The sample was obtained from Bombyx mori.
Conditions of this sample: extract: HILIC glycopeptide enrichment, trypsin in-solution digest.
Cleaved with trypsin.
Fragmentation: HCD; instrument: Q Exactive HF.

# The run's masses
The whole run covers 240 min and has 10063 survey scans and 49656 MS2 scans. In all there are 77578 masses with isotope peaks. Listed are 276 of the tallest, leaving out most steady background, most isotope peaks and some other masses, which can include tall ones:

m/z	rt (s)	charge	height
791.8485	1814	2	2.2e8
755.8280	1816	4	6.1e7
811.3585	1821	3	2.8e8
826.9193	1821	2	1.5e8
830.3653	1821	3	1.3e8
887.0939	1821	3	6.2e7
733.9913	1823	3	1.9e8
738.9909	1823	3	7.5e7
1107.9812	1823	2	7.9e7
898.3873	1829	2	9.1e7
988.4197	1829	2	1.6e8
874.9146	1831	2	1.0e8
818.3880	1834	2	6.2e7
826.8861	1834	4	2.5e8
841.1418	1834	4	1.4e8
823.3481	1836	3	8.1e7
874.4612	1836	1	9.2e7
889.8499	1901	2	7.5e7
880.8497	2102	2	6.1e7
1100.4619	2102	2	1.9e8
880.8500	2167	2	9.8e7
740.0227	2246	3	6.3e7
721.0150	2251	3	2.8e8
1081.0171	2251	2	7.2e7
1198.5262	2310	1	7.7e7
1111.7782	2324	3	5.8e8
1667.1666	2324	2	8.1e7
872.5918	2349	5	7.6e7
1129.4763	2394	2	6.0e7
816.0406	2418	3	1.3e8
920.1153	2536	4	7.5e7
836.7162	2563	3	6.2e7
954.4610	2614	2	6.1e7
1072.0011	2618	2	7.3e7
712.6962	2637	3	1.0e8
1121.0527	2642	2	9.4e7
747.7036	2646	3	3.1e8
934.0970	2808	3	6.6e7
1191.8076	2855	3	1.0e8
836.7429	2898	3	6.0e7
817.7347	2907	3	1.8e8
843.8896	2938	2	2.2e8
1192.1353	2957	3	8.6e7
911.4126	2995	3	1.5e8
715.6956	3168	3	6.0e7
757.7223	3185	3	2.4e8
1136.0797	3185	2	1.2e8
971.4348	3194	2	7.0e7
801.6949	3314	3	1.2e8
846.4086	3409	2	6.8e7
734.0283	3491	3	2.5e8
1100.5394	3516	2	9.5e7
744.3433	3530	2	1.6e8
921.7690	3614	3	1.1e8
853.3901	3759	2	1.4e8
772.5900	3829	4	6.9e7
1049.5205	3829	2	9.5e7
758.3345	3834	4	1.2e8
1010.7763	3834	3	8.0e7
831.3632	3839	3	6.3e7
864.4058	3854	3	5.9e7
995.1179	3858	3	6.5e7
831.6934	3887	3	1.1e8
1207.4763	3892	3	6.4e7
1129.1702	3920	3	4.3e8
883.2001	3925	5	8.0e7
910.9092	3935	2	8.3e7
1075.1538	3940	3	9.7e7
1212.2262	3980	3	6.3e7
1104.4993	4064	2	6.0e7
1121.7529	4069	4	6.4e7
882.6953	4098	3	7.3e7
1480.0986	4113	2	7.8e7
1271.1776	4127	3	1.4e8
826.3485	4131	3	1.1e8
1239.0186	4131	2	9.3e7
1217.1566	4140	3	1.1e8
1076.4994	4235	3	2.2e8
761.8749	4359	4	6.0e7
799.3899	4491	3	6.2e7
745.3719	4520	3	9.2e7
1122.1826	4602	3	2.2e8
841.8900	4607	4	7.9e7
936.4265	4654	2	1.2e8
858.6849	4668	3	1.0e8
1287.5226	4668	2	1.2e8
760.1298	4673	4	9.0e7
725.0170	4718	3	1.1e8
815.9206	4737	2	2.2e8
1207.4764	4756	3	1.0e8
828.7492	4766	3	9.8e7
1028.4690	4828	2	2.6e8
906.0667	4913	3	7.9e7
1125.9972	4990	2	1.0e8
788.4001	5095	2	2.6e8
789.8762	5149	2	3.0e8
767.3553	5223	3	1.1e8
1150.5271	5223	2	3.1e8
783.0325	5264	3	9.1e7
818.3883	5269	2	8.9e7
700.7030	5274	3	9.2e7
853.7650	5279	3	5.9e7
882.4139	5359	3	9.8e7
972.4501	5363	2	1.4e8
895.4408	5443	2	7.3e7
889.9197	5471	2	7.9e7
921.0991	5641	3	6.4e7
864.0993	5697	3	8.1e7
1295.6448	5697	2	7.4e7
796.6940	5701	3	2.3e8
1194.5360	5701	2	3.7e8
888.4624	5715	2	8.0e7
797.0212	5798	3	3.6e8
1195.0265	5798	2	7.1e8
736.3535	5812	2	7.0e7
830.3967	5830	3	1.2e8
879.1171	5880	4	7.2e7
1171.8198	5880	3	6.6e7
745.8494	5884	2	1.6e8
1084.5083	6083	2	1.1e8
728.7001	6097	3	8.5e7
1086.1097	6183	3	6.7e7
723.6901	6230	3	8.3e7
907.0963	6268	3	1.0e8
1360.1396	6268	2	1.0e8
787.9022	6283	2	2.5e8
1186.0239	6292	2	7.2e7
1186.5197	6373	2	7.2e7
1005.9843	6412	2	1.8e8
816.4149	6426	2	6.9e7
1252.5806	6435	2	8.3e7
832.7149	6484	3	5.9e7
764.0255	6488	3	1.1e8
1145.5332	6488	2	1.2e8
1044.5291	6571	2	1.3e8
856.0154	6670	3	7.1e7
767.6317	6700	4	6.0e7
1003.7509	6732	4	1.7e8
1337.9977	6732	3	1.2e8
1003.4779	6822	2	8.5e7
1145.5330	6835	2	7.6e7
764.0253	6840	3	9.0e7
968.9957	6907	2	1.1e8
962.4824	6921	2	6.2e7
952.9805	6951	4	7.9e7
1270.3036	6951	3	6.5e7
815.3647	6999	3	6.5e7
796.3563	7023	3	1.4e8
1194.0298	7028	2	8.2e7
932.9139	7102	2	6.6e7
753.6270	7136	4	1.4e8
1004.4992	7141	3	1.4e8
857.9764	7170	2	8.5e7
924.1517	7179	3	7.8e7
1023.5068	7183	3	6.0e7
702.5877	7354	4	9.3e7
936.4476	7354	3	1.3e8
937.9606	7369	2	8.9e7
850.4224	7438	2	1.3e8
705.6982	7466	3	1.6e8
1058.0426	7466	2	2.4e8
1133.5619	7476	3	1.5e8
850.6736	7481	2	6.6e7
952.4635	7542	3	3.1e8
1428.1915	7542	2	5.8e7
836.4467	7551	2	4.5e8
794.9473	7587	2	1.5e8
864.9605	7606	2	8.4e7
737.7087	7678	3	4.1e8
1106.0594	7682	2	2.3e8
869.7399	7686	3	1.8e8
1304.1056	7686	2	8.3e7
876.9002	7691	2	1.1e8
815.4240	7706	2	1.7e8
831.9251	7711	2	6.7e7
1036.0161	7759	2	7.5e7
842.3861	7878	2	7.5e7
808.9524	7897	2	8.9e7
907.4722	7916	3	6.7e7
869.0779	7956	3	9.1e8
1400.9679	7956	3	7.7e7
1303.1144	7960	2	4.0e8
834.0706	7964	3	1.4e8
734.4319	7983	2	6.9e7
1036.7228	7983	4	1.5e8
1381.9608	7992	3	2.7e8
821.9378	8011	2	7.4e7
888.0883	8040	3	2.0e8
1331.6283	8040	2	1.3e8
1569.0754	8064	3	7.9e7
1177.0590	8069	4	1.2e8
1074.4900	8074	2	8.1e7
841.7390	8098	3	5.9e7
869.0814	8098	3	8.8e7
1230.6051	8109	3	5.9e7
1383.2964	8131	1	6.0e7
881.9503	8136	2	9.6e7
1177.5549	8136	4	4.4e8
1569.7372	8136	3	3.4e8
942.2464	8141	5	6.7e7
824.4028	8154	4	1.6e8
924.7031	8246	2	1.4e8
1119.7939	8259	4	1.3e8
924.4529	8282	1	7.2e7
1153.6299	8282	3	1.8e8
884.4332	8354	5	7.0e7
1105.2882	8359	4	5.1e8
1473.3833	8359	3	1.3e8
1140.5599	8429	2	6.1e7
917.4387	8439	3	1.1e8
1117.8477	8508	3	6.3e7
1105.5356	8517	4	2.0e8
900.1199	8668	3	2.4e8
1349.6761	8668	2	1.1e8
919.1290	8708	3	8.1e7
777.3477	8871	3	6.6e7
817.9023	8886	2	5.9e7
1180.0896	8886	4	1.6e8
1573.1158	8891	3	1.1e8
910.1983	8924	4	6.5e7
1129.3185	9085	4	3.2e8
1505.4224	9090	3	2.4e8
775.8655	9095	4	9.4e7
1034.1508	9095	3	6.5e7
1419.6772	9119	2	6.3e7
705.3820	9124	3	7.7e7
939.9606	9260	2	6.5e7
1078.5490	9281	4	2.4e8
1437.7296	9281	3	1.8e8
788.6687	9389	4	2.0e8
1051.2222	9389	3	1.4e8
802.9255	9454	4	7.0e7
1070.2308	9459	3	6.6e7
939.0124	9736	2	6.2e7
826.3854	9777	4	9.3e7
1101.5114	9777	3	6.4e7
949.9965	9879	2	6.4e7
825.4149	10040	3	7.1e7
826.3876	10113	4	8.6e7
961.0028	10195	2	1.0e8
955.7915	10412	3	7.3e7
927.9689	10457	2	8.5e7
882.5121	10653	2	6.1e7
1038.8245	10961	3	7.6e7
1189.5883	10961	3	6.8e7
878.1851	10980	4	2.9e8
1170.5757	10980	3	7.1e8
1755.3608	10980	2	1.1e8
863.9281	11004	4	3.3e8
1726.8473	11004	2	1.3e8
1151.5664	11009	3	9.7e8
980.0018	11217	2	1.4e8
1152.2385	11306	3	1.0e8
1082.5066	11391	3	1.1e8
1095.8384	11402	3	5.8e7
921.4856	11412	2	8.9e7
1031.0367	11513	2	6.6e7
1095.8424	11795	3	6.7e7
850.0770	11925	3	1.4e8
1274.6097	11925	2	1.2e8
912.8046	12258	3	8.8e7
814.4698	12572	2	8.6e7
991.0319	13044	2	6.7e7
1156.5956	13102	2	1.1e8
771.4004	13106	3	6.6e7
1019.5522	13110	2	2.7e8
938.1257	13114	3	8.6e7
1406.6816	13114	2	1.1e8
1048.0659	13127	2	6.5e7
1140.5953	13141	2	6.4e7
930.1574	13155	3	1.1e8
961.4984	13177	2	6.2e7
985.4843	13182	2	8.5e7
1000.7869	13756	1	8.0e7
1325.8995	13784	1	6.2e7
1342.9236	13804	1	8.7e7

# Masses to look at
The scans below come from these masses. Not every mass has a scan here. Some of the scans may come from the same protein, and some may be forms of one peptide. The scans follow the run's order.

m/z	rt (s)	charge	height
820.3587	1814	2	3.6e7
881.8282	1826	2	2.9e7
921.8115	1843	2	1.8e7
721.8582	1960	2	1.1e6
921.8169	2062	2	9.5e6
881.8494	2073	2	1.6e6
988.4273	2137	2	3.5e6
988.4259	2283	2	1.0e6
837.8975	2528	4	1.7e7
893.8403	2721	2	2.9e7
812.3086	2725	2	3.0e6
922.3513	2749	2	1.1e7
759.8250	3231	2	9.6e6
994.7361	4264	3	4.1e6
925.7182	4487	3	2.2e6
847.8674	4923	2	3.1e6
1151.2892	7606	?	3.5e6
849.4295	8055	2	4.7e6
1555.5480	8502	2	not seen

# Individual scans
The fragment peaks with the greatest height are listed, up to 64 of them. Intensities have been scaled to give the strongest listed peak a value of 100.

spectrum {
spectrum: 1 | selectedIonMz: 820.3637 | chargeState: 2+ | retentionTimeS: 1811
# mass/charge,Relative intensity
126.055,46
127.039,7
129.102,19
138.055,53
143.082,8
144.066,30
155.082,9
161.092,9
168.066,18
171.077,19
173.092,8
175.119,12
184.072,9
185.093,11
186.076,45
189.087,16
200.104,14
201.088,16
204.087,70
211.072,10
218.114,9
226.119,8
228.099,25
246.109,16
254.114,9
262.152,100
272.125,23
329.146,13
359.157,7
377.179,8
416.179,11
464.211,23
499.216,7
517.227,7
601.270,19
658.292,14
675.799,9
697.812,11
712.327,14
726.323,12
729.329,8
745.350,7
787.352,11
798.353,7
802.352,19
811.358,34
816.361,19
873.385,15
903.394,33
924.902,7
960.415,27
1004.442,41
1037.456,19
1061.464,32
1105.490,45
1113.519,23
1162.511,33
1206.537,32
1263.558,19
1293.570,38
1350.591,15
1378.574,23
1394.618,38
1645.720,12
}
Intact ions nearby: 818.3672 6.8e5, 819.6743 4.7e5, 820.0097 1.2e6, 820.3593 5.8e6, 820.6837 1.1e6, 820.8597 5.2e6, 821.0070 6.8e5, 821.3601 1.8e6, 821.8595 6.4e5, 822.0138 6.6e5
Interpreted peaks: 745.350 -> y7, 1037.456 -> y9 +YE, 712.327 -> y13^2+, 129.102 -> y1-H2O, 189.087 -> a2, 246.109 -> a3, 811.358 -> precursor-H2O^2+
Hits:
1. TDGSNKYEAESSSHK	60%
From: Sericin 2 (Ser2, D2WL76), if the peptide is right

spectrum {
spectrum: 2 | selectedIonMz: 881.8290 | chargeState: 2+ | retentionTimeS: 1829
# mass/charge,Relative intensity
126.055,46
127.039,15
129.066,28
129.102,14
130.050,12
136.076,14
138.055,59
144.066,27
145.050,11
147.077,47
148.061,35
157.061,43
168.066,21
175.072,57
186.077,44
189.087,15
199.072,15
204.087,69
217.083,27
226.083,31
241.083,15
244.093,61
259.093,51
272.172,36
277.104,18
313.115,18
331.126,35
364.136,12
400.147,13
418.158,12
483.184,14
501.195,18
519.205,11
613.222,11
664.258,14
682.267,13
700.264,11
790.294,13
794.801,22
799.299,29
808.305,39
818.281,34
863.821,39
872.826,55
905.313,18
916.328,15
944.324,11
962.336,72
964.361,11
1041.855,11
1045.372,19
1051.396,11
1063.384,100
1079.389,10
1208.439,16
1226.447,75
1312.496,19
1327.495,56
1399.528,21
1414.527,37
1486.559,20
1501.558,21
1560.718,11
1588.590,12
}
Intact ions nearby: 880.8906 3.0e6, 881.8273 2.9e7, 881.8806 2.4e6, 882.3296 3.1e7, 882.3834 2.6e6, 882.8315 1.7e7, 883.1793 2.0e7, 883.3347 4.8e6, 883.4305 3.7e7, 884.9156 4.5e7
Interpreted peaks: 148.061 -> y1 +E, 277.104 -> y2 +E, 364.136 -> y3 +S, 818.281 -> y7, 905.313 -> y8 +S, 962.336 -> y9 +G, 1063.384 -> y10 +T, 1226.447 -> y11 +Y, 1327.495 -> y12 +T, 1414.527 -> y13 +S, 1501.558 -> y14 +S, 1588.590 -> y15 +S, 794.801 -> y15^2+, 175.072 -> b2 +SS, 1312.496 -> b13, 1399.528 -> b14 +S, 700.264 -> b14^2+, 1486.559 -> b15 +S, 808.305 -> b16^2+ +E, 130.050 -> y1-H2O, 259.093 -> y2-H2O, 944.324 -> y9-H2O, 1045.372 -> y10-H2O, 1208.439 -> y11-H2O, 157.061 -> b2-H2O, 244.093 -> b3-H2O, 331.126 -> b4-H2O, 418.158 -> b5-H2O, 519.205 -> b6-H2O, 682.267 -> b7-H2O, 799.299 -> b16-H2O^2+, 147.077 -> a2, 872.826 -> precursor-H2O^2+, 189.087 -> internal ST, 199.072 -> internal SE-H2O, 217.083 -> internal SE, 136.076 -> immonium Y
Hits:
1. SSSSSTYTGSHDDSSEE	99%
From: Sericin 2 (Ser2, D2WL76)

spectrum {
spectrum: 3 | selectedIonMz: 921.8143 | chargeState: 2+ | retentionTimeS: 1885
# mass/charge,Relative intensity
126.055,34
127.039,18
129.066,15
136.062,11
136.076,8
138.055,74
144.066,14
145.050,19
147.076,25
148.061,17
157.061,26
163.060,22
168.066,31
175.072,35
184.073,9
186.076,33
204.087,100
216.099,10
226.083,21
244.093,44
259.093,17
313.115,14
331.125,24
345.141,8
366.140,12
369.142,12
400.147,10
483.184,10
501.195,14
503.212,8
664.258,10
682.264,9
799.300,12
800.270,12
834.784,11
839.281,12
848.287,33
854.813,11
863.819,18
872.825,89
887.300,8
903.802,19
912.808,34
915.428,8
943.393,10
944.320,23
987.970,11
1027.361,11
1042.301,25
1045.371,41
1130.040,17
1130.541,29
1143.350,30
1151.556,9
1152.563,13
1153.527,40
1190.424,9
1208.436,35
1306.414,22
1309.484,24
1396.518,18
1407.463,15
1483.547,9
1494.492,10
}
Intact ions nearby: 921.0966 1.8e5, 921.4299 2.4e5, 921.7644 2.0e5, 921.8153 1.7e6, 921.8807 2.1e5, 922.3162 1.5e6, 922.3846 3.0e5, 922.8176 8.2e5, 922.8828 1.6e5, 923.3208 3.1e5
Relative to scan 2, the neutral mass is about 79.97 Da heavier. Recurring here: that scan's b2 and y1. Shifted by that mass, divided by the ion's charge: that scan's b16^2+ to 848.287, y9 to 1042.301, y10 to 1143.350, y11 to 1306.414, y12 to 1407.463.
Interpreted peaks: 148.061 -> y1 +E, 1042.301 -> y9, 1143.350 -> y10 +T, 1306.414 -> y11 +Y, 1407.463 -> y12 +T, 1494.492 -> y13 +S, 834.784 -> y15^2+ +SS, 175.072 -> b2 +SS, 848.287 -> b16^2+, 259.093 -> y2-H2O, 800.270 -> y7-H3PO4, 887.300 -> y8-H3PO4, 944.320 -> y9-H3PO4, 1045.371 -> y10-H3PO4, 1208.436 -> y11-H3PO4, 1309.484 -> y12-H3PO4, 1396.518 -> y13-H3PO4, 1483.547 -> y14-H3PO4, 157.061 -> b2-H2O, 244.093 -> b3-H2O, 331.125 -> b4-H2O, 682.264 -> b7-H2O, 799.300 -> b16-H3PO4^2+, 839.281 -> b16-H2O^2+, 147.076 -> a2, 872.825 -> precursor-H3PO4^2+, 912.808 -> precursor-H2O^2+, 136.076 -> immonium Y
Hits:
1. SSSSSTYTGSHDDS(ph)SEE	55%
2. SSSSSTYTGSHDDSS(ph)EE	30%
3. SSSSSTYTGS(ph)HDDSSEE	10%
Localization is not certain.
From: Sericin 2 (Ser2, D2WL76)

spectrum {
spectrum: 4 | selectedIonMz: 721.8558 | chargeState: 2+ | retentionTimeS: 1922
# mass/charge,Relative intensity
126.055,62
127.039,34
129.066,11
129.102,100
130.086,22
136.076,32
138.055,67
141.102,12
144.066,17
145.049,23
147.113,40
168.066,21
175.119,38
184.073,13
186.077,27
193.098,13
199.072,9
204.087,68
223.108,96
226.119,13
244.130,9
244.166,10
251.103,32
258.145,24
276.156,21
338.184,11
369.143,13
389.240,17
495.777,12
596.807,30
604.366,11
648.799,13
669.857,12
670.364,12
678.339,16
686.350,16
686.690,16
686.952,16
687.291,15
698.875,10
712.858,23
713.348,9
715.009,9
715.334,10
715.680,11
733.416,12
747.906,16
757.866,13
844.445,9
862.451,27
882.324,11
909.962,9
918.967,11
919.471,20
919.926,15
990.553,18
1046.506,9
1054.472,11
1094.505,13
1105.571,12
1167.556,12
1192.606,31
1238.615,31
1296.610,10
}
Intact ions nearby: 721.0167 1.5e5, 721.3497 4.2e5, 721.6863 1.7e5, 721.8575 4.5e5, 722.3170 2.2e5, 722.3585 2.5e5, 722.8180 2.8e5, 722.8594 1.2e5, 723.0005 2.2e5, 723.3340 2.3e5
Interpreted peaks: 147.113 -> y1 +K, 276.156 -> y2 +E, 389.240 -> y3 +L, 604.366 -> y5 +SK, 733.416 -> y6 +E, 862.451 -> y7 +E, 990.553 -> y8 +K, 495.777 -> y8^2+, 1105.571 -> y9 +D, 1192.606 -> y10 +S, 596.807 -> y10^2+, 678.339 -> y11^2+ +Y, 251.103 -> b2 +SY, 1054.472 -> b9, 1167.556 -> b10 +L, 648.799 -> b11^2+ +E, 129.102 -> y1-H2O, 130.086 -> y1-NH3, 258.145 -> y2-H2O, 844.445 -> y7-H2O, 223.108 -> a2, 713.348 -> precursor-NH3^2+, 136.076 -> immonium Y
Hits:
1. SYSDKEESKLEK	99%
From: Sericin 2 (Ser2, D2WL76)

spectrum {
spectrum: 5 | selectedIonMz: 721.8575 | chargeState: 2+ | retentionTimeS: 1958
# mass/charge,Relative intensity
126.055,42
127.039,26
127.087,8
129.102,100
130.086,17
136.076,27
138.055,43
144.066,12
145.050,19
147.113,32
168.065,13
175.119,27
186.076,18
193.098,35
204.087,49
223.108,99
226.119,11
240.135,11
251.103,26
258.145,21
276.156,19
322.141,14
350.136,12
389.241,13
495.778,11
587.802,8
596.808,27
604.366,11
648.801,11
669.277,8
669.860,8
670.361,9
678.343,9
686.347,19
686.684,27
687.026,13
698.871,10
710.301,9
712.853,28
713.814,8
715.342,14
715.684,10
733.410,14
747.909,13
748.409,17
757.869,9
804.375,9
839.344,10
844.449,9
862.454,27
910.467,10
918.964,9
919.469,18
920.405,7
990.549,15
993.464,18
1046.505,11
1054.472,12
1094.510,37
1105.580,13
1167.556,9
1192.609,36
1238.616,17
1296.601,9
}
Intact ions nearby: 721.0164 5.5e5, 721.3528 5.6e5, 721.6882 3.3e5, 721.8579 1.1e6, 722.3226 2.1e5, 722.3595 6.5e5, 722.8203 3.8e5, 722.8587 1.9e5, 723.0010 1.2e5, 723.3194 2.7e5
Same precursor as scan 4. The peaks in common include that scan's y6, y7, y8, y8^2+, y9, y10, y10^2+ and y11^2+.
Interpreted peaks: 147.113 -> y1 +K, 276.156 -> y2 +E, 389.241 -> y3 +L, 604.366 -> y5 +SK, 733.410 -> y6 +E, 862.454 -> y7 +E, 990.549 -> y8 +K, 495.778 -> y8^2+, 1105.580 -> y9 +D, 1192.609 -> y10 +S, 596.808 -> y10^2+, 678.343 -> y11^2+ +Y, 251.103 -> b2 +SY, 710.301 -> b6, 839.344 -> b7 +E, 1054.472 -> b9 +SK, 1167.556 -> b10 +L, 1296.601 -> b11 +E, 648.801 -> b11^2+, 129.102 -> y1-H2O, 130.086 -> y1-NH3, 258.145 -> y2-H2O, 844.449 -> y7-H2O, 587.802 -> y10-H2O^2+, 223.108 -> a2, 712.853 -> precursor-H2O^2+, 136.076 -> immonium Y
Hits:
1. SYSDKEESKLEK	99%
From: Sericin 2 (Ser2, D2WL76)

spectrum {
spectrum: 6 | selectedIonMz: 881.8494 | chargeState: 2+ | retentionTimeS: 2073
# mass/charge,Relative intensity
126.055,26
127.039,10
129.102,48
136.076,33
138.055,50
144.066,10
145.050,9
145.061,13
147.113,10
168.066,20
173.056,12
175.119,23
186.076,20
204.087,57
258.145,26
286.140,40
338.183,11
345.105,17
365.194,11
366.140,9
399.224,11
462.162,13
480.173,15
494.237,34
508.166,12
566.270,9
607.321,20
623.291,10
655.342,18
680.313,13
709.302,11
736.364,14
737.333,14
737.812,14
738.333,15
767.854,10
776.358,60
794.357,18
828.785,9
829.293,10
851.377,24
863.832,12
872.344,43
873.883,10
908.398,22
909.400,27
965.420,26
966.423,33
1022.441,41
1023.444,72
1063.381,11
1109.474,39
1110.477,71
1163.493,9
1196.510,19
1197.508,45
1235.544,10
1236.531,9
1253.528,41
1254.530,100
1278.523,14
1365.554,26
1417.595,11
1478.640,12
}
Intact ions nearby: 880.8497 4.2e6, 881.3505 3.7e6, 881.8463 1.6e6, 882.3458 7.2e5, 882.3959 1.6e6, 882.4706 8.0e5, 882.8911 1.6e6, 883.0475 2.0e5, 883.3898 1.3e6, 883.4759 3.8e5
Interpreted peaks: 1063.381 -> y10, 829.293 -> y16-H2O^2+, 136.076 -> immonium Y
Hits:
1. SSSSSTYTGSHDDSSEE	60%
From: Sericin 2 (Ser2, D2WL76), if the peptide is right
Likely co-fragmented peptide: NGDGYGSSGGGGGGGGGGNYR (2+), giving 175.119 -> y1, 338.183 -> y2, 566.270 -> y5, 623.291 -> y6, 680.313 -> y7, 737.333 -> y8, 794.357 -> y9, 851.377 -> y10, 908.398 -> y11, 965.420 -> y12, 1022.441 -> y13, 1109.474 -> y14, 1196.510 -> y15, 1253.528 -> y16

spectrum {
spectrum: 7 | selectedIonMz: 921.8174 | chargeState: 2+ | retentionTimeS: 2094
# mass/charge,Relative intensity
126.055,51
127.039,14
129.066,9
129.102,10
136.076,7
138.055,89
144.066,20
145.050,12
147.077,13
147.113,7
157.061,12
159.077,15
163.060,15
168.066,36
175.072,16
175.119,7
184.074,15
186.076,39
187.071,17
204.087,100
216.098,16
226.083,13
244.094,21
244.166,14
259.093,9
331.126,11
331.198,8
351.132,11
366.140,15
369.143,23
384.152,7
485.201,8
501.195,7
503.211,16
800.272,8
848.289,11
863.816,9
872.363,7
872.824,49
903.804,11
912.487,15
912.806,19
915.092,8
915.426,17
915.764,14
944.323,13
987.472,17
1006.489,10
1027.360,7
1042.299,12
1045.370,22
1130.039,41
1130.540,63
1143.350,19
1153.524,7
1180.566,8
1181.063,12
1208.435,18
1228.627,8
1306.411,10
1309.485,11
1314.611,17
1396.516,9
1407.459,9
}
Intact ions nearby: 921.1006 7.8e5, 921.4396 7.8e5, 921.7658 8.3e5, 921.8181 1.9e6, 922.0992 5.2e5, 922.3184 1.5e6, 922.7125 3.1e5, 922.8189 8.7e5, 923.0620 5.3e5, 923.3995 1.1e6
Interpreted peaks: 1042.299 -> y9, 1143.350 -> y10 +T, 1306.411 -> y11 +Y, 1407.459 -> y12 +T, 175.072 -> b2 +SS, 848.289 -> b16^2+, 259.093 -> y2-H2O, 800.272 -> y7-H3PO4, 944.323 -> y9-H3PO4, 1045.370 -> y10-H3PO4, 1208.435 -> y11-H3PO4, 1309.485 -> y12-H3PO4, 1396.516 -> y13-H3PO4, 157.061 -> b2-H2O, 244.094 -> b3-H2O, 331.126 -> b4-H2O, 147.077 -> a2, 872.824 -> precursor-H3PO4^2+, 912.806 -> precursor-H2O^2+, 136.076 -> immonium Y
Hits:
1. SSSSSTYTGSHDDS(ph)SEE	45%
2. SSSSSTYTGSHDDSS(ph)EE	40%
3. SSSSSTYTGS(ph)HDDSSEE	5%
Localization is not certain.
From: Sericin 2 (Ser2, D2WL76)

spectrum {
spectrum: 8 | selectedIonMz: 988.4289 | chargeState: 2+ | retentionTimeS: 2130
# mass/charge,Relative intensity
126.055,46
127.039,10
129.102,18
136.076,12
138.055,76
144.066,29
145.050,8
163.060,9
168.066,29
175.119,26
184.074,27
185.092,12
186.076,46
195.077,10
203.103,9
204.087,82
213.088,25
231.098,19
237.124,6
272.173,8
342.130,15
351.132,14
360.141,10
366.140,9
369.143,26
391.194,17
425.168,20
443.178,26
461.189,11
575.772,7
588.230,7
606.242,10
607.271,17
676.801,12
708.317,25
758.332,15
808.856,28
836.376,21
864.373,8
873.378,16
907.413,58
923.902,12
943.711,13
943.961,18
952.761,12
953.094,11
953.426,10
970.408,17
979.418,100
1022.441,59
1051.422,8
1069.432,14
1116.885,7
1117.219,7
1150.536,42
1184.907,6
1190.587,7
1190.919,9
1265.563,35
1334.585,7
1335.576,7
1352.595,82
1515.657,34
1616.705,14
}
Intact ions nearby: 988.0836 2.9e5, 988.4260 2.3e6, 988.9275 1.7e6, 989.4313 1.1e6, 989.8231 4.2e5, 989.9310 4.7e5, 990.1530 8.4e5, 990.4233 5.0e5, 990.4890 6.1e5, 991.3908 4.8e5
Interpreted peaks: 175.119 -> y1 +R, 391.194 -> y3 +SE, 607.271 -> y5 +SE, 708.317 -> y6 +T, 836.376 -> y7 +Q, 907.413 -> y8 +A, 1022.441 -> y9 +D, 1150.536 -> y10 +K, 575.772 -> y10^2+, 1265.563 -> y11 +D, 1352.595 -> y12 +S, 676.801 -> y12^2+, 1515.657 -> y13 +Y, 758.332 -> y13^2+, 1616.705 -> y14 +T, 808.856 -> y14^2+, 873.378 -> y15^2+ +E, 923.902 -> y16^2+ +T, 231.098 -> b2 +ET, 360.141 -> b3 +E, 461.189 -> b4 +T, 1069.432 -> b9, 1334.585 -> y12-H2O, 1335.576 -> y12-NH3, 864.373 -> y15-H2O^2+, 213.088 -> b2-H2O, 342.130 -> b3-H2O, 443.178 -> b4-H2O, 606.242 -> b5-H2O, 1051.422 -> b9-H2O, 203.103 -> a2, 979.418 -> precursor-H2O^2+, 136.076 -> immonium Y
Hits:
1. ETETYSDKDAQTSESER	99%
From: Sericin 2 (Ser2, D2WL76)

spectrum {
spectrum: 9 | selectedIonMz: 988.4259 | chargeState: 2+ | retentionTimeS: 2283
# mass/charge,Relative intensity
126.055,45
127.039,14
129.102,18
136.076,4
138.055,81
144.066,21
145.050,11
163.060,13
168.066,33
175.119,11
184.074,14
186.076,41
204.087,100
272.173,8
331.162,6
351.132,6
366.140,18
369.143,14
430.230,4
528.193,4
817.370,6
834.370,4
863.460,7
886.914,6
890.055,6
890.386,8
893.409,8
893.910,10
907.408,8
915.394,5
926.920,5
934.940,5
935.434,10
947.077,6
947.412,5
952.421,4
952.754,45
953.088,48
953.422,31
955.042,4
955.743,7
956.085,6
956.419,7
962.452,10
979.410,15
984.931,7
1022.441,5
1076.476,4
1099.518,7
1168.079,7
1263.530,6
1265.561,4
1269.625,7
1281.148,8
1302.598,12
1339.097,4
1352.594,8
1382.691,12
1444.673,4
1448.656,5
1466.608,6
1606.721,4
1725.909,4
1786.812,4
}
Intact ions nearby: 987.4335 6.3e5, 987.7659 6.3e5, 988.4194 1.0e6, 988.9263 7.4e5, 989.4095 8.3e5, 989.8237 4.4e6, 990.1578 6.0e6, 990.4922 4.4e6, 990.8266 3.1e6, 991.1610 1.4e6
The same precursor as scan 8, but 3 min later. Recurring here: scan 8's y1, y8, y9, y11 and y12.
Interpreted peaks: 175.119 -> y1 +R, 907.408 -> y8, 1022.441 -> y9 +D, 1265.561 -> y11 +DK, 1352.594 -> y12 +S, 890.386 -> y8-NH3, 915.394 -> y16-NH3^2+, 979.410 -> precursor-H2O^2+, 136.076 -> immonium Y
Hits:
1. ETETYSDKDAQTSESER	90%
From: Sericin 2 (Ser2, D2WL76)

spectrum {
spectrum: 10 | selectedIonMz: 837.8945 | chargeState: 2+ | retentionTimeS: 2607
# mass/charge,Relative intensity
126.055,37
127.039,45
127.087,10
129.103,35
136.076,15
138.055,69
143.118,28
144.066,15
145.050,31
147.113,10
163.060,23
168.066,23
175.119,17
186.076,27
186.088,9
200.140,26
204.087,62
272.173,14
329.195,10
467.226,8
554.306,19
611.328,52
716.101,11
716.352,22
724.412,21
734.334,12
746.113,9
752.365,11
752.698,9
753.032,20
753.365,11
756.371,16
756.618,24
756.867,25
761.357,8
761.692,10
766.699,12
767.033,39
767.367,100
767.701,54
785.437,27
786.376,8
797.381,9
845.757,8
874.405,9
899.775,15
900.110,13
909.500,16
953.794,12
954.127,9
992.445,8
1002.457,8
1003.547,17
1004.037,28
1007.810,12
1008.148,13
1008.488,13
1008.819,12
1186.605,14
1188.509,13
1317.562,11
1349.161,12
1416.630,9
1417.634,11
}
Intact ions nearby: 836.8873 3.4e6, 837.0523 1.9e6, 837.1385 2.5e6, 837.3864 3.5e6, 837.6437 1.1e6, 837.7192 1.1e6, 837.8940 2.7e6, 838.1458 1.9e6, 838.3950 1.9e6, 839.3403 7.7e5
Interpreted peaks: 175.119 -> y1 +R, 467.226 -> y3 +YE, 1002.457 -> y7, 1188.509 -> y9 +GE, 1317.562 -> y10 +E, 1416.630 -> y11 +V, 136.076 -> immonium Y, 1417.634 -> y11 isotope
Hits:
1. KEVEGEYEKDYER at M+1	90%
From: Sericin 2 (Ser2, D2WL76)

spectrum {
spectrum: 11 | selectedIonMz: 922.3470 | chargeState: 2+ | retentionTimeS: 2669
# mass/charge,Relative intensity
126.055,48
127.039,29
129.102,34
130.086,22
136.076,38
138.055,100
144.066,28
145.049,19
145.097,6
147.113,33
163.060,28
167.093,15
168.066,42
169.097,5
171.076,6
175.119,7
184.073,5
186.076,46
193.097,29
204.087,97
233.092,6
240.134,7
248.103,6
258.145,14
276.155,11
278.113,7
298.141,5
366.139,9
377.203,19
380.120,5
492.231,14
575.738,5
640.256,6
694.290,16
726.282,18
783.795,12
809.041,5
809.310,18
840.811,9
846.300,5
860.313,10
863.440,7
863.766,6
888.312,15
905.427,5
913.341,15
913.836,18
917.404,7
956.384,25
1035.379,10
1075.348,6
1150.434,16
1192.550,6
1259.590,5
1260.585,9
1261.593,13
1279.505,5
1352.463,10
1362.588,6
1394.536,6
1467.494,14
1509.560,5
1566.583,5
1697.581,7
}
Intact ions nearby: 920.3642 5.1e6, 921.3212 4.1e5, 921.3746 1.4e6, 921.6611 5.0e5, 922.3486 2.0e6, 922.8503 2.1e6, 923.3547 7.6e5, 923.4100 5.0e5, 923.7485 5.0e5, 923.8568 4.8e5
Interpreted peaks: 147.113 -> y1 +K, 276.155 -> y2 +E, 377.203 -> y3 +T, 492.231 -> y4 +D, 694.290 -> y6 +SD, 809.310 -> y7 +D, 956.384 -> y8 +F, 575.738 -> y9^2+ +H(cam), 1279.505 -> y10 +E, 640.256 -> y10^2+, 1394.536 -> y11 +D, 726.282 -> y12^2+ +G, 1566.583 -> y13 +D, 783.795 -> y13^2+, 840.811 -> y14^2+ +N, 278.113 -> b2 +YN, 888.312 -> b7, 1035.379 -> b8 +F, 1352.463 -> b11 +DSD, 1467.494 -> b12 +D, 1697.581 -> b14 +TE, 129.102 -> y1-H2O, 130.086 -> y1-NH3, 258.145 -> y2-H2O, 860.313 -> a7, 913.341 -> precursor-H2O^2+, 913.836 -> precursor-NH3^2+, 136.076 -> immonium Y
Hits:
1. YNDGDEH(cam)FDSDDTEK	75%
From: Sericin 2 (Ser2, D2WL76), if the peptide is right

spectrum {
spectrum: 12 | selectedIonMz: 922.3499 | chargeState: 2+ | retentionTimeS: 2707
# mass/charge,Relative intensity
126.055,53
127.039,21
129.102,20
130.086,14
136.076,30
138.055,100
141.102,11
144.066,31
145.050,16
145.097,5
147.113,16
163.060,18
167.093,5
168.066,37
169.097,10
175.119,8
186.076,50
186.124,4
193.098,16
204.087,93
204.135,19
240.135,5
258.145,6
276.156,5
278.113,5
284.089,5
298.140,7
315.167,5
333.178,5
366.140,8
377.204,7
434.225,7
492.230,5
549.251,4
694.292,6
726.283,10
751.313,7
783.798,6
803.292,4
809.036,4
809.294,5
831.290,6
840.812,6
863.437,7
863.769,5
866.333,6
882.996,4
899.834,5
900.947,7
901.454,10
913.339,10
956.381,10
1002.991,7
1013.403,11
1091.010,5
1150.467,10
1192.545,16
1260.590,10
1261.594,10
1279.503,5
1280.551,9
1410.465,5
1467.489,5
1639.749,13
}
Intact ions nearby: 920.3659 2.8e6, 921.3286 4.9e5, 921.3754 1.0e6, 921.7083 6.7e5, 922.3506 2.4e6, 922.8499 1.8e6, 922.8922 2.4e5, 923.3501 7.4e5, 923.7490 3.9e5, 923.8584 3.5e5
Interpreted peaks: 147.113 -> y1 +K, 276.156 -> y2 +E, 377.204 -> y3 +T, 492.230 -> y4 +D, 751.313 -> y6 +SD(cam), 866.333 -> y7 +D, 1013.403 -> y8 +F, 1150.467 -> y9 +H, 1279.503 -> y10 +E, 726.283 -> y12^2+ +GD, 783.798 -> y13^2+ +D, 840.812 -> y14^2+ +N, 278.113 -> b2 +YN, 831.290 -> b7, 1467.489 -> b12, 129.102 -> y1-H2O, 130.086 -> y1-NH3, 258.145 -> y2-H2O, 803.292 -> a7, 913.339 -> precursor-H2O^2+, 136.076 -> immonium Y
Hits:
1. YNDGDEHFDSD(cam)DTEK	20%
2. YNDGDEHFDSDD(cam)TEK	20%
3. YNDGDEHFD(cam)SDDTEK	20%
4. YNDGDEHFDSDDTE(cam)K	15%
Localization is not certain.
From: Sericin 2 (Ser2, D2WL76), if the peptide is right

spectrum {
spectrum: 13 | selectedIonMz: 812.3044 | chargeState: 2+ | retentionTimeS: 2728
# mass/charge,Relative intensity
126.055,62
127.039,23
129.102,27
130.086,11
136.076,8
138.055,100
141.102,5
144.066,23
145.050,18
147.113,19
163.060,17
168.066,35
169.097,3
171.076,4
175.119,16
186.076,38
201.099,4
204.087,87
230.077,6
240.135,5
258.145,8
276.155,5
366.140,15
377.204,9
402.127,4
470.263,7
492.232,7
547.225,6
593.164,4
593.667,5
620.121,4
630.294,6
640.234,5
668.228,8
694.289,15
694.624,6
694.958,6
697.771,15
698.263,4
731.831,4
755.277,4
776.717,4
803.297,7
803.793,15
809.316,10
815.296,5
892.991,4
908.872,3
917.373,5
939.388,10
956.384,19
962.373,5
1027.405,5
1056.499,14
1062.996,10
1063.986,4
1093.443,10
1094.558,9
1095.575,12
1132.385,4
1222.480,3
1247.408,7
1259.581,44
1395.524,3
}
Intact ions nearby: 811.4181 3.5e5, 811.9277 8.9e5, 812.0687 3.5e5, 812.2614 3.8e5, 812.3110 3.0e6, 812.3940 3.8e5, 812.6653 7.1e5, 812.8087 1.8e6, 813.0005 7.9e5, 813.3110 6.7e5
Interpreted peaks: 147.113 -> y1 +K, 276.155 -> y2 +E, 377.204 -> y3 +T, 492.232 -> y4 +D, 694.289 -> y6 +SD, 809.316 -> y7 +D, 956.384 -> y8 +F, 1093.443 -> y9 +H, 547.225 -> y9^2+, 1222.480 -> y10 +E, 697.771 -> y12^2+ +GD, 755.277 -> y13^2+ +D, 230.077 -> b2 +ND, 402.127 -> b4 +GD, 668.228 -> b6 +EH, 815.296 -> b7 +F, 1132.385 -> b10 +DSD, 1247.408 -> b11 +D, 129.102 -> y1-H2O, 130.086 -> y1-NH3, 258.145 -> y2-H2O, 640.234 -> a6, 803.297 -> precursor-H2O^2+, 803.793 -> precursor-NH3^2+
Hits:
1. NDGDEHFDSDDTEK	99%
From: Sericin 2 (Ser2, D2WL76)

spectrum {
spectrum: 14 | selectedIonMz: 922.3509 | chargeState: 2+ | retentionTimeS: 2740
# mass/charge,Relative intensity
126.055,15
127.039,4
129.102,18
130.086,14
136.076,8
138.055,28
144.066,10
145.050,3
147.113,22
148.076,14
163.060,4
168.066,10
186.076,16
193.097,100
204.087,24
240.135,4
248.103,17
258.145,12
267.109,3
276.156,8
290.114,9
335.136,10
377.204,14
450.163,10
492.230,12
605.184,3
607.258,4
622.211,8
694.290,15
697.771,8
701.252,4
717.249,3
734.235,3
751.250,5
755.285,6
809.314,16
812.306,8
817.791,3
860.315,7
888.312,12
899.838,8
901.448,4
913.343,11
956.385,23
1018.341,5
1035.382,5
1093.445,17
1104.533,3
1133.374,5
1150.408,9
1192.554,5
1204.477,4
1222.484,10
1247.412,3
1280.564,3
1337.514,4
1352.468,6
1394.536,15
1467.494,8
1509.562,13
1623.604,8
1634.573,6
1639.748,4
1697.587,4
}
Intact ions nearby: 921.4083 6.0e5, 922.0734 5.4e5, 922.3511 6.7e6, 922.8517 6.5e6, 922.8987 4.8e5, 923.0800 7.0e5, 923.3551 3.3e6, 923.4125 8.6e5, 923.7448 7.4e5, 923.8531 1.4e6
Relative to scan 13, this peptide measures about 220.09 Da heavier. Recurring here: scan 13's y4, y6, y7, y8, y9, y10, y12^2+ and y13^2+. Shifted by that mass: scan 13's b2 to 450.163 (b3 here), b4 to 622.211 (b5 here), b6 to 888.312 (b7 here), b7 to 1035.382 (b8 here), b10 to 1352.468 (b11 here).
Interpreted peaks: 147.113 -> y1 +K, 276.156 -> y2 +E, 377.204 -> y3 +T, 492.230 -> y4 +D, 607.258 -> y5 +D, 694.290 -> y6 +S, 809.314 -> y7 +D, 956.385 -> y8 +F, 1093.445 -> y9 +H, 1222.484 -> y10 +E, 1337.514 -> y11 +D, 1394.536 -> y12 +G, 697.771 -> y12^2+, 1509.562 -> y13 +D, 755.285 -> y13^2+, 1623.604 -> y14 +N, 812.306 -> y14^2+, 335.136 -> b2 +(cam)-YN, 450.163 -> b3 +D, 622.211 -> b5 +GD, 751.250 -> b6 +E, 888.312 -> b7 +H, 1035.382 -> b8 +F, 1150.408 -> b9 +D, 1352.468 -> b11 +SD, 1467.494 -> b12 +D, 1697.587 -> b14 +TE, 129.102 -> y1-H2O, 130.086 -> y1-NH3, 258.145 -> y2-H2O, 1204.477 -> y10-H2O, 605.184 -> b5-NH3, 1133.374 -> b9-NH3, 193.097 -> a1, 860.315 -> a7, 913.343 -> precursor-H2O^2+, 267.109 -> internal EH, 136.076 -> immonium Y
Hits:
1. (cam)-YNDGDEHFDSDDTEK	75%
From: Sericin 2 (Ser2, D2WL76), if the peptide is right

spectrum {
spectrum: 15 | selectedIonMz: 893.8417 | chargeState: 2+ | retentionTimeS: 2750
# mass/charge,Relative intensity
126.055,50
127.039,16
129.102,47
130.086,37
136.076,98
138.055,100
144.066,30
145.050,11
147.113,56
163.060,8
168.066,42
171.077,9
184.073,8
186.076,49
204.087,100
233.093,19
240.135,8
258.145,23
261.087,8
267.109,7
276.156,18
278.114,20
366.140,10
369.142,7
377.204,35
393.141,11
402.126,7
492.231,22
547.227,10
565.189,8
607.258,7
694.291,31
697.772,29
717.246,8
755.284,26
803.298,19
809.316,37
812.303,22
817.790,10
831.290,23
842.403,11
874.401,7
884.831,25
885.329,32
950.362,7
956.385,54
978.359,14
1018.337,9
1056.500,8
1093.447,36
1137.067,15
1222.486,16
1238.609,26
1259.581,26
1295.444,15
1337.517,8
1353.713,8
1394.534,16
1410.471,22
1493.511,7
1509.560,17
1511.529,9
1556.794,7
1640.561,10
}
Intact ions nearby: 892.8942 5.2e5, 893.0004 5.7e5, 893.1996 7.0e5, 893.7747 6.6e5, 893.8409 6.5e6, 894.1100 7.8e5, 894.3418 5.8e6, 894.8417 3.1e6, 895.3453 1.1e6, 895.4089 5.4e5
Against scan 13, the neutral mass is about 163.07 Da heavier. The peaks in common include that scan's y6, y7, y8, y9, y9^2+, y10, y12^2+ and y13^2+. Moved by the same mass: scan 13's b4 to 565.189 (b5 here), b6 to 831.290 (b7 here), b7 to 978.359 (b8 here), b10 to 1295.444 (b11 here), b11 to 1410.471 (b12 here).
Interpreted peaks: 147.113 -> y1 +K, 276.156 -> y2 +E, 377.204 -> y3 +T, 492.231 -> y4 +D, 607.258 -> y5 +D, 694.291 -> y6 +S, 809.316 -> y7 +D, 956.385 -> y8 +F, 1093.447 -> y9 +H, 547.227 -> y9^2+, 1222.486 -> y10 +E, 1337.517 -> y11 +D, 1394.534 -> y12 +G, 697.772 -> y12^2+, 1509.560 -> y13 +D, 755.284 -> y13^2+, 812.303 -> y14^2+ +N, 278.114 -> b2 +YN, 393.141 -> b3 +D, 565.189 -> b5 +GD, 831.290 -> b7 +EH, 978.359 -> b8 +F, 1295.444 -> b11 +DSD, 1410.471 -> b12 +D, 1511.529 -> b13 +T, 1640.561 -> b14 +E, 129.102 -> y1-H2O, 130.086 -> y1-NH3, 258.145 -> y2-H2O, 803.298 -> y14-H2O^2+, 261.087 -> b2-NH3, 1493.511 -> b13-H2O, 950.362 -> a8, 884.831 -> precursor-H2O^2+, 885.329 -> precursor-NH3^2+, 267.109 -> internal EH, 402.126 -> internal NDGD, 136.076 -> immonium Y
Hits:
1. YNDGDEHFDSDDTEK	99%
From: Sericin 2 (Ser2, D2WL76)

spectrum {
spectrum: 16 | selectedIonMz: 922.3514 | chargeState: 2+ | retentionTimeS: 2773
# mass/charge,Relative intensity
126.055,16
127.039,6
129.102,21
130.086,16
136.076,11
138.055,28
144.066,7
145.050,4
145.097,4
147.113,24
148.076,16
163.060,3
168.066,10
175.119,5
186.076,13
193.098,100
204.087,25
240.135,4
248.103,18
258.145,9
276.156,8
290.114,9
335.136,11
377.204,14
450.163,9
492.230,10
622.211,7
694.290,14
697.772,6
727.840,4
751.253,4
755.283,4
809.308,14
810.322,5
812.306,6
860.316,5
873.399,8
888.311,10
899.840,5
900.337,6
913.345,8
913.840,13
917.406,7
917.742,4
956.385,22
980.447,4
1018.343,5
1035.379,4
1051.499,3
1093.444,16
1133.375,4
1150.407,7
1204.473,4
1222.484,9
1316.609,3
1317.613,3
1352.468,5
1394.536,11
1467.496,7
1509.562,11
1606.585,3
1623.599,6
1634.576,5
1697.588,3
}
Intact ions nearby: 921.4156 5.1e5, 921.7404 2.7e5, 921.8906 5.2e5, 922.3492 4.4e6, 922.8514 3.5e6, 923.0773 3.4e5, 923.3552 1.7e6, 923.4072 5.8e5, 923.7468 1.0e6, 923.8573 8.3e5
Relative to scan 15, this peptide measures about 57.02 Da heavier. Recurring here: that scan's y8, y9, y10, y12, y12^2+, y13, y13^2+ and y14^2+. Shifted by that mass: scan 15's b2 to 335.136, b3 to 450.163, b5 to 622.211, b7 to 888.311, b8 to 1035.379.
Interpreted peaks: 147.113 -> y1 +K, 276.156 -> y2 +E, 377.204 -> y3 +T, 492.230 -> y4 +D, 694.290 -> y6 +SD, 956.385 -> y8 +FD, 1093.444 -> y9 +H, 1222.484 -> y10 +E, 1394.536 -> y12 +GD, 697.772 -> y12^2+, 1509.562 -> y13 +D, 755.283 -> y13^2+, 1623.599 -> y14 +N, 812.306 -> y14^2+, 335.136 -> b2 +(cam)-YN, 450.163 -> b3 +D, 622.211 -> b5 +GD, 751.253 -> b6 +E, 888.311 -> b7 +H, 1035.379 -> b8 +F, 1150.407 -> b9 +D, 1352.468 -> b11 +SD, 1467.496 -> b12 +D, 1697.588 -> b14 +TE, 129.102 -> y1-H2O, 130.086 -> y1-NH3, 258.145 -> y2-H2O, 1204.473 -> y10-H2O, 1606.585 -> y14-NH3, 1133.375 -> b9-NH3, 193.098 -> a1, 860.316 -> a7, 913.345 -> precursor-H2O^2+, 913.840 -> precursor-NH3^2+, 136.076 -> immonium Y
Hits:
1. (cam)-YNDGDEHFDSDDTEK	80%
From: Sericin 2 (Ser2, D2WL76), if the peptide is right

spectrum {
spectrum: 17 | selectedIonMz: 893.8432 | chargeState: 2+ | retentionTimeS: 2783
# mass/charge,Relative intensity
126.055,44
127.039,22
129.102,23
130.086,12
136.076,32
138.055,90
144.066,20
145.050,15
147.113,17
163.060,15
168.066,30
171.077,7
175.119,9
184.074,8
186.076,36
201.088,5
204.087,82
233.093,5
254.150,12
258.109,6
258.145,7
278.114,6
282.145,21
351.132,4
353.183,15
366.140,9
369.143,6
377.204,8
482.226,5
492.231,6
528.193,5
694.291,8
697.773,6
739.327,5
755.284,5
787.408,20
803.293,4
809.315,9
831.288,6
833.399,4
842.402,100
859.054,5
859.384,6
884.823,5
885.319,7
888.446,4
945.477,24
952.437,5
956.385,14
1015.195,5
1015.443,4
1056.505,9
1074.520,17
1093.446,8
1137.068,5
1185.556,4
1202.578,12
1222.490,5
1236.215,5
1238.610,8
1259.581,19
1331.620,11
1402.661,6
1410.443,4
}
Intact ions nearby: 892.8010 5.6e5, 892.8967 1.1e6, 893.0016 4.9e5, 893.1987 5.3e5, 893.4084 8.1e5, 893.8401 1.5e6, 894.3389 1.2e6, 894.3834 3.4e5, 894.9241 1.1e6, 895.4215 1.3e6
The same precursor as scan 15. The peaks in common include that scan's y4, y6, y7, y8, y9, y10, y12^2+ and y13^2+.
Interpreted peaks: 147.113 -> y1 +K, 377.204 -> y3 +TE, 492.231 -> y4 +D, 694.291 -> y6 +SD, 809.315 -> y7 +D, 956.385 -> y8 +F, 1093.446 -> y9 +H, 1222.490 -> y10 +E, 697.773 -> y12^2+ +GD, 755.284 -> y13^2+ +D, 278.114 -> b2 +YN, 831.288 -> b7, 129.102 -> y1-H2O, 130.086 -> y1-NH3, 258.145 -> y2-H2O, 803.293 -> a7, 885.319 -> precursor-NH3^2+, 136.076 -> immonium Y
Hits:
1. YNDGDEHFDSDDTEK	99%
From: Sericin 2 (Ser2, D2WL76)

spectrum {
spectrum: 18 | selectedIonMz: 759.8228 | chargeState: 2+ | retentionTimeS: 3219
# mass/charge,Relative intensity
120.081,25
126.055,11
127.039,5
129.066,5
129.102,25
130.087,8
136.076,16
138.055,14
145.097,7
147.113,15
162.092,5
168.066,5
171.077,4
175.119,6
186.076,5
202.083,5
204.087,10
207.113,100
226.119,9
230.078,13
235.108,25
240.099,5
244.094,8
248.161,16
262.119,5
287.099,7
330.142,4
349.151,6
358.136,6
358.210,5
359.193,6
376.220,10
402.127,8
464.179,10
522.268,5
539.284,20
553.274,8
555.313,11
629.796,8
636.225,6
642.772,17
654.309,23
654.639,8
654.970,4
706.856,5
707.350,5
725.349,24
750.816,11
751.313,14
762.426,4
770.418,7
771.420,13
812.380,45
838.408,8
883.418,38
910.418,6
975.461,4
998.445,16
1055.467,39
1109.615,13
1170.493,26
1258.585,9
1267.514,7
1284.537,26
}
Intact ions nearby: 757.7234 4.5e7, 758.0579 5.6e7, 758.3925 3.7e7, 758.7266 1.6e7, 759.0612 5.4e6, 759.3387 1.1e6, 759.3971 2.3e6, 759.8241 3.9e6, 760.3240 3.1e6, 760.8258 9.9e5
Interpreted peaks: 147.113 -> y1 +K, 248.161 -> y2 +T, 376.220 -> y3 +Q, 539.284 -> y4 +Y, 654.309 -> y5 +D, 725.349 -> y6 +A, 812.380 -> y7 +S, 883.418 -> y8 +A, 998.445 -> y9 +D, 1055.467 -> y10 +G, 1170.493 -> y11 +D, 1284.537 -> y12 +N, 642.772 -> y12^2+, 235.108 -> b2 +SF, 349.151 -> b3 +N, 464.179 -> b4 +D, 636.225 -> b6 +GD, 129.102 -> y1-H2O, 130.087 -> y1-NH3, 358.210 -> y3-H2O, 359.193 -> y3-NH3, 1267.514 -> y12-NH3, 207.113 -> a2, 750.816 -> precursor-H2O^2+, 751.313 -> precursor-NH3^2+, 202.083 -> internal ND-CO, 230.078 -> internal ND, 244.094 -> internal GDA, 262.119 -> internal FN, 287.099 -> internal NDG, 402.127 -> internal NDGD, 120.081 -> immonium F, 136.076 -> immonium Y
Hits:
1. SFNDGDASADYQTK	99%
From: Sericin 2 (Ser2, D2WL76)

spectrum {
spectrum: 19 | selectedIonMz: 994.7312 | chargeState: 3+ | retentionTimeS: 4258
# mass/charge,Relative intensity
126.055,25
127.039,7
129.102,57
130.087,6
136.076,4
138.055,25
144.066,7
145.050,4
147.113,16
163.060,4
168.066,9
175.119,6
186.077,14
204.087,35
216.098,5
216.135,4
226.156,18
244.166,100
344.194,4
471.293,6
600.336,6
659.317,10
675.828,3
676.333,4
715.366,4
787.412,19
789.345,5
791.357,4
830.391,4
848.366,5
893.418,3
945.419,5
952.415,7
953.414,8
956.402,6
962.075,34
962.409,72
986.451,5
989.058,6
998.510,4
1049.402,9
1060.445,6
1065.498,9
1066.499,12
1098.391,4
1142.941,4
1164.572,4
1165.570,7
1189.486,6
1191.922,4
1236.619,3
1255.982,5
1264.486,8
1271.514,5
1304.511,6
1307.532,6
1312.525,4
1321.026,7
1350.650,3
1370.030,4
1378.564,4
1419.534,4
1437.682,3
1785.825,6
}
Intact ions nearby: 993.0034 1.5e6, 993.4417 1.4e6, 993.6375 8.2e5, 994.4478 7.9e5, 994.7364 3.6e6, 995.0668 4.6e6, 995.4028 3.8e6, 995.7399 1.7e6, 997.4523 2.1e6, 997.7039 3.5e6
Interpreted peaks: 147.113 -> y1 +K, 244.166 -> y2 +P, 471.293 -> y5 +GGI, 600.336 -> y6 +E, 715.366 -> y7 +D, 830.391 -> y8 +D, 945.419 -> y9 +D, 1060.445 -> y10 +D, 1189.486 -> y11 +E, 1304.511 -> y12 +D, 1419.534 -> y13 +D, 1098.391 -> y21^2+, 216.135 -> b2 +KS, 344.194 -> b3 +Q, 659.317 -> b5 +WE, 787.412 -> b6 +K, 998.510 -> b9 +PGG, 1191.922 -> b21^2+, 1370.030 -> b25^2+, 129.102 -> y1-H2O, 130.087 -> y1-NH3, 226.156 -> y2-H2O, 1049.402 -> y21-H3PO4^2+, 1378.564 -> y26-H3PO4^2+, 1350.650 -> b13-H3PO4, 675.828 -> b13-H3PO4^2+, 848.366 -> b16-H3PO4^2+, 1142.941 -> b21-H3PO4^2+, 1264.486 -> b24-H3PO4^2+, 1321.026 -> b25-H3PO4^2+, 962.075 -> precursor-H3PO4^3+, 989.058 -> precursor-NH3^3+, 216.098 -> internal SQ, 676.333 -> b13-H3PO4^2+ isotope, 962.409 -> precursor-H3PO4^3+ isotope
Hits:
1. KSQWEKPGGPAS(ph)DDDDEDDDDEGGIPK	90%
From: Peptidyl-prolyl cis-trans isomerase (692898, Q2F5X0)

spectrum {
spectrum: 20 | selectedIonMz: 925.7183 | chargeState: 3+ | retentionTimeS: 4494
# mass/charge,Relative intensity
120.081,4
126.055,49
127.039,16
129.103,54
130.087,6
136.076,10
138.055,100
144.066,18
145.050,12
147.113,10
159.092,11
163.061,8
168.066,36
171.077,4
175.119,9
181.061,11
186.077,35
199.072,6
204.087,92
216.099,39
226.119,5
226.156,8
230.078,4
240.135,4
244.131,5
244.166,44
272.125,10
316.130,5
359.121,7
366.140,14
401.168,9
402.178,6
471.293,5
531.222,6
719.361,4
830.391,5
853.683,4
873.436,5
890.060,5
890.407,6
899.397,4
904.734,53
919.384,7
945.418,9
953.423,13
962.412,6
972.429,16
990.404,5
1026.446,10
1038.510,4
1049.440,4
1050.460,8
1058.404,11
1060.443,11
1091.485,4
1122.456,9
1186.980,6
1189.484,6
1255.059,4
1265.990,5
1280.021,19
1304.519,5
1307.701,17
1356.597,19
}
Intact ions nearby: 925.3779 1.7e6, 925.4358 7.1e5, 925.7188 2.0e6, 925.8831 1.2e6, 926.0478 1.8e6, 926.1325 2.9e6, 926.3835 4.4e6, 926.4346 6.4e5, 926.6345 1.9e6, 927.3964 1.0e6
Interpreted peaks: 147.113 -> y1 +K, 244.166 -> y2 +P, 471.293 -> y5 +GGI, 830.391 -> y8 +DDE, 945.418 -> y9 +D, 1060.443 -> y10 +D, 1189.484 -> y11 +E, 1304.519 -> y12 +D, 1058.404 -> y21^2+, 1122.456 -> y22^2+ +K, 1186.980 -> y23^2+ +E, 1280.021 -> y24^2+ +W, 853.683 -> y24^3+, 216.099 -> b2 +SQ, 402.178 -> b3 +W, 531.222 -> b4 +E, 1038.510 -> b10, 1265.990 -> b24^2+, 129.103 -> y1-H2O, 130.087 -> y1-NH3, 226.156 -> y2-H2O, 199.072 -> b2-NH3, 919.384 -> precursor-H2O^3+, 226.119 -> internal GPA, 359.121 -> internal DEGG, 159.092 -> immonium W
Hits:
1. SQWEKPGGPASDDDDEDDDDEGGIPK at M+1	99%
From: Peptidyl-prolyl cis-trans isomerase (692898, Q2F5X0)

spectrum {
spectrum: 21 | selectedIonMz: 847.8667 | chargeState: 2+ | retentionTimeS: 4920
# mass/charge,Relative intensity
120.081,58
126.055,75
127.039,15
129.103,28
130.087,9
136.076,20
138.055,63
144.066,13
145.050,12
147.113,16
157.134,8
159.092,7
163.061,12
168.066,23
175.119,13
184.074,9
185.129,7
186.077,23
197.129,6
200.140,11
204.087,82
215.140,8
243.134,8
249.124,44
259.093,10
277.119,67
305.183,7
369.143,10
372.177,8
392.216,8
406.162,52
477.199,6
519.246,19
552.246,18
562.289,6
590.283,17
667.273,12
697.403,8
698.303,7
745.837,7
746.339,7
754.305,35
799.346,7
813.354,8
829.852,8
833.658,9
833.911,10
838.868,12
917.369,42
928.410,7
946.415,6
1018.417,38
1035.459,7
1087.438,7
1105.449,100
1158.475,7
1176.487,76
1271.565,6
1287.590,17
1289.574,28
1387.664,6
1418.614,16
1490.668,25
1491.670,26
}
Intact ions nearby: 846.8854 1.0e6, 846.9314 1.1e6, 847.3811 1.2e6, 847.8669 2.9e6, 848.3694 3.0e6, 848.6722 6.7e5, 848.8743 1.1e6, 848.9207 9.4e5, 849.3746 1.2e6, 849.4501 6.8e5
Interpreted peaks: 147.113 -> y1 +K, 305.183 -> y3 +SA, 392.216 -> y4 +S, 552.246 -> y5 +C(cam), 667.273 -> y6 +D, 754.305 -> y7 +S, 917.369 -> y8 +Y, 1018.417 -> y9 +T, 1105.449 -> y10 +S, 1176.487 -> y11 +A, 1289.574 -> y12 +L, 1418.614 -> y13 +E, 277.119 -> b2 +FE, 406.162 -> b3 +E, 519.246 -> b4 +L, 590.283 -> b5 +A, 129.103 -> y1-H2O, 130.087 -> y1-NH3, 200.140 -> y2-H2O, 369.143 -> y7-NH3^2+, 1087.438 -> y10-H2O, 1158.475 -> y11-H2O, 1271.565 -> y12-H2O, 249.124 -> a2, 562.289 -> a5, 838.868 -> precursor-H2O^2+, 157.134 -> internal LA-CO, 185.129 -> internal LA, 215.140 -> internal EL-CO, 243.134 -> internal EL, 259.093 -> internal EE, 372.177 -> internal EEL, 120.081 -> immonium F, 136.076 -> immonium Y
Hits:
1. FEELASTYSDC(cam)SSAK	99%
From: Peptidyl-prolyl cis-trans isomerase (692898, Q2F5X0)

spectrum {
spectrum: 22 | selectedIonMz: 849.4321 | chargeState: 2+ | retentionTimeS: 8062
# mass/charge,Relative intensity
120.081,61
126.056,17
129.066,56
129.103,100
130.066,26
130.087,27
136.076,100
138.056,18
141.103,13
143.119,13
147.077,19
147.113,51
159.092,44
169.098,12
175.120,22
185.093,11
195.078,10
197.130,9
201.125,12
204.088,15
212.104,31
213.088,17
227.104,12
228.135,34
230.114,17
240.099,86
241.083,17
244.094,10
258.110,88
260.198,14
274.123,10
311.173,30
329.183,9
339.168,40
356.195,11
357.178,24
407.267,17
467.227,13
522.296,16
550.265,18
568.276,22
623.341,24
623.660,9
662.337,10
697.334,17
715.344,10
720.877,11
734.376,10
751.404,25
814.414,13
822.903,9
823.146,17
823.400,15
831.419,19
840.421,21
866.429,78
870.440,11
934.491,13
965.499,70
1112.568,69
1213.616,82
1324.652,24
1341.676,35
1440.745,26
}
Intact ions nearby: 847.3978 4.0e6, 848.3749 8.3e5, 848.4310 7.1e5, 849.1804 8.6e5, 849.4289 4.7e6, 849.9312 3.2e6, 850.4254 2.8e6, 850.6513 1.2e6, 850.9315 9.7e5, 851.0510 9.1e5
Interpreted peaks: 147.113 -> y1 +K, 260.198 -> y2 +I, 407.267 -> y3 +F, 522.296 -> y4 +D, 623.341 -> y5 +T, 751.404 -> y6 +Q, 866.429 -> y7 +D, 965.499 -> y8 +V, 1112.568 -> y9 +F, 1213.616 -> y10 +T, 1341.676 -> y11 +Q, 1440.745 -> y12 +V, 720.877 -> y12^2+, 258.110 -> b2 +EQ, 357.178 -> b3 +V, 129.103 -> y1-H2O, 130.087 -> y1-NH3, 734.376 -> y6-NH3, 1324.652 -> y11-NH3, 662.337 -> y11-H2O^2+, 240.099 -> b2-H2O, 241.083 -> b2-NH3, 339.168 -> b3-H2O, 467.227 -> b4-H2O, 568.276 -> b5-H2O, 715.344 -> b6-H2O, 814.414 -> b7-H2O, 230.114 -> a2, 329.183 -> a3, 840.421 -> precursor-H2O^2+, 228.135 -> internal QV, 244.094 -> internal DQ, 356.195 -> internal QVQ, 120.081 -> immonium F
Hits:
1. EQVQTFVDQTDFIK	99%
From: MICOS complex subunit (A0A8R2AKI0)

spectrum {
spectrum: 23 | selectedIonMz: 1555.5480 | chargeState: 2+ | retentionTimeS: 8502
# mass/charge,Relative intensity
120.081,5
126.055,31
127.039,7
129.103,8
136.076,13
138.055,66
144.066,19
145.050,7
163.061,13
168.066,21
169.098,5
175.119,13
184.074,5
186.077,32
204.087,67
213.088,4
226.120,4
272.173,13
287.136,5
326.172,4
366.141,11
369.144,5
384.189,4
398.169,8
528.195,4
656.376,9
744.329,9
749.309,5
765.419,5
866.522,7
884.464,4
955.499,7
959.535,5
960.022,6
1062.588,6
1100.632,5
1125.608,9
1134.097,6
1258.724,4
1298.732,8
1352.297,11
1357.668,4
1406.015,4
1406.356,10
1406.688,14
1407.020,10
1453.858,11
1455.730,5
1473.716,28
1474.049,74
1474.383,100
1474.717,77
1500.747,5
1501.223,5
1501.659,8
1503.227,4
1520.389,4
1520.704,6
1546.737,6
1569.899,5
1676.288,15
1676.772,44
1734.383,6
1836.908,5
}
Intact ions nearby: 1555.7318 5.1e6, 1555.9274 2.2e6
Interpreted peaks: nothing assigned
Hits: not identified

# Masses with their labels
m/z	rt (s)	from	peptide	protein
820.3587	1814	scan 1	TDGSNKYEAESSSHK (uncertain)	Ser2, if the peptide is right
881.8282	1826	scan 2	SSSSSTYTGSHDDSSEE	Ser2
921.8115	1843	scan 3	SSSSSTYTGSHDDS(ph)SEE (site uncertain)	Ser2
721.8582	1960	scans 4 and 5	SYSDKEESKLEK	Ser2
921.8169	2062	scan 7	SSSSSTYTGSHDDS(ph)SEE (site uncertain)	Ser2
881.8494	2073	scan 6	SSSSSTYTGSHDDSSEE (uncertain)	Ser2, if the peptide is right
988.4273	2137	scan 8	ETETYSDKDAQTSESER	Ser2
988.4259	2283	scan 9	ETETYSDKDAQTSESER	Ser2
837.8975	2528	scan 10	KEVEGEYEKDYER at M+1	Ser2
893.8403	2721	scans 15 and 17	YNDGDEHFDSDDTEK	Ser2
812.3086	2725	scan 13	NDGDEHFDSDDTEK	Ser2
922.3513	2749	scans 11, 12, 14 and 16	(cam)-YNDGDEHFDSDDTEK (uncertain)	Ser2, if the peptide is right
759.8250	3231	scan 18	SFNDGDASADYQTK	Ser2
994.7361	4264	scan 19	KSQWEKPGGPAS(ph)DDDDEDDDDEGGIPK	Peptidyl-prolyl cis-trans isomerase (Q2F5X0)
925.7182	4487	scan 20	SQWEKPGGPASDDDDEDDDDEGGIPK at M+1	Peptidyl-prolyl cis-trans isomerase (Q2F5X0)
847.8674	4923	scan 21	FEELASTYSDC(cam)SSAK	Peptidyl-prolyl cis-trans isomerase (Q2F5X0)
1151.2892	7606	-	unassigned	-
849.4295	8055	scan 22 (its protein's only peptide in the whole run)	EQVQTFVDQTDFIK	MICOS complex subunit (A0A8R2AKI0) (rests on one peptide)
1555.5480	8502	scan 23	unassigned	-

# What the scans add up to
- Scans 2, 3, 4, 5, 7, 8, 9, 10, 13, 15, 17 and 18: 7 peptides of Sericin 2 (Ser2, D2WL76). These scans cover residues 226-238, 286-297, 447-460, 524-540, 1475-1489 and 1742-1758 of its 1758 residues. Scans 1, 6, 11, 12, 14 and 16 may belong here too.
- Scans 19, 20 and 21: 3 peptides of Peptidyl-prolyl cis-trans isomerase (692898, Q2F5X0). These scans cover residues 33-59 and 109-123 of its 169 residues.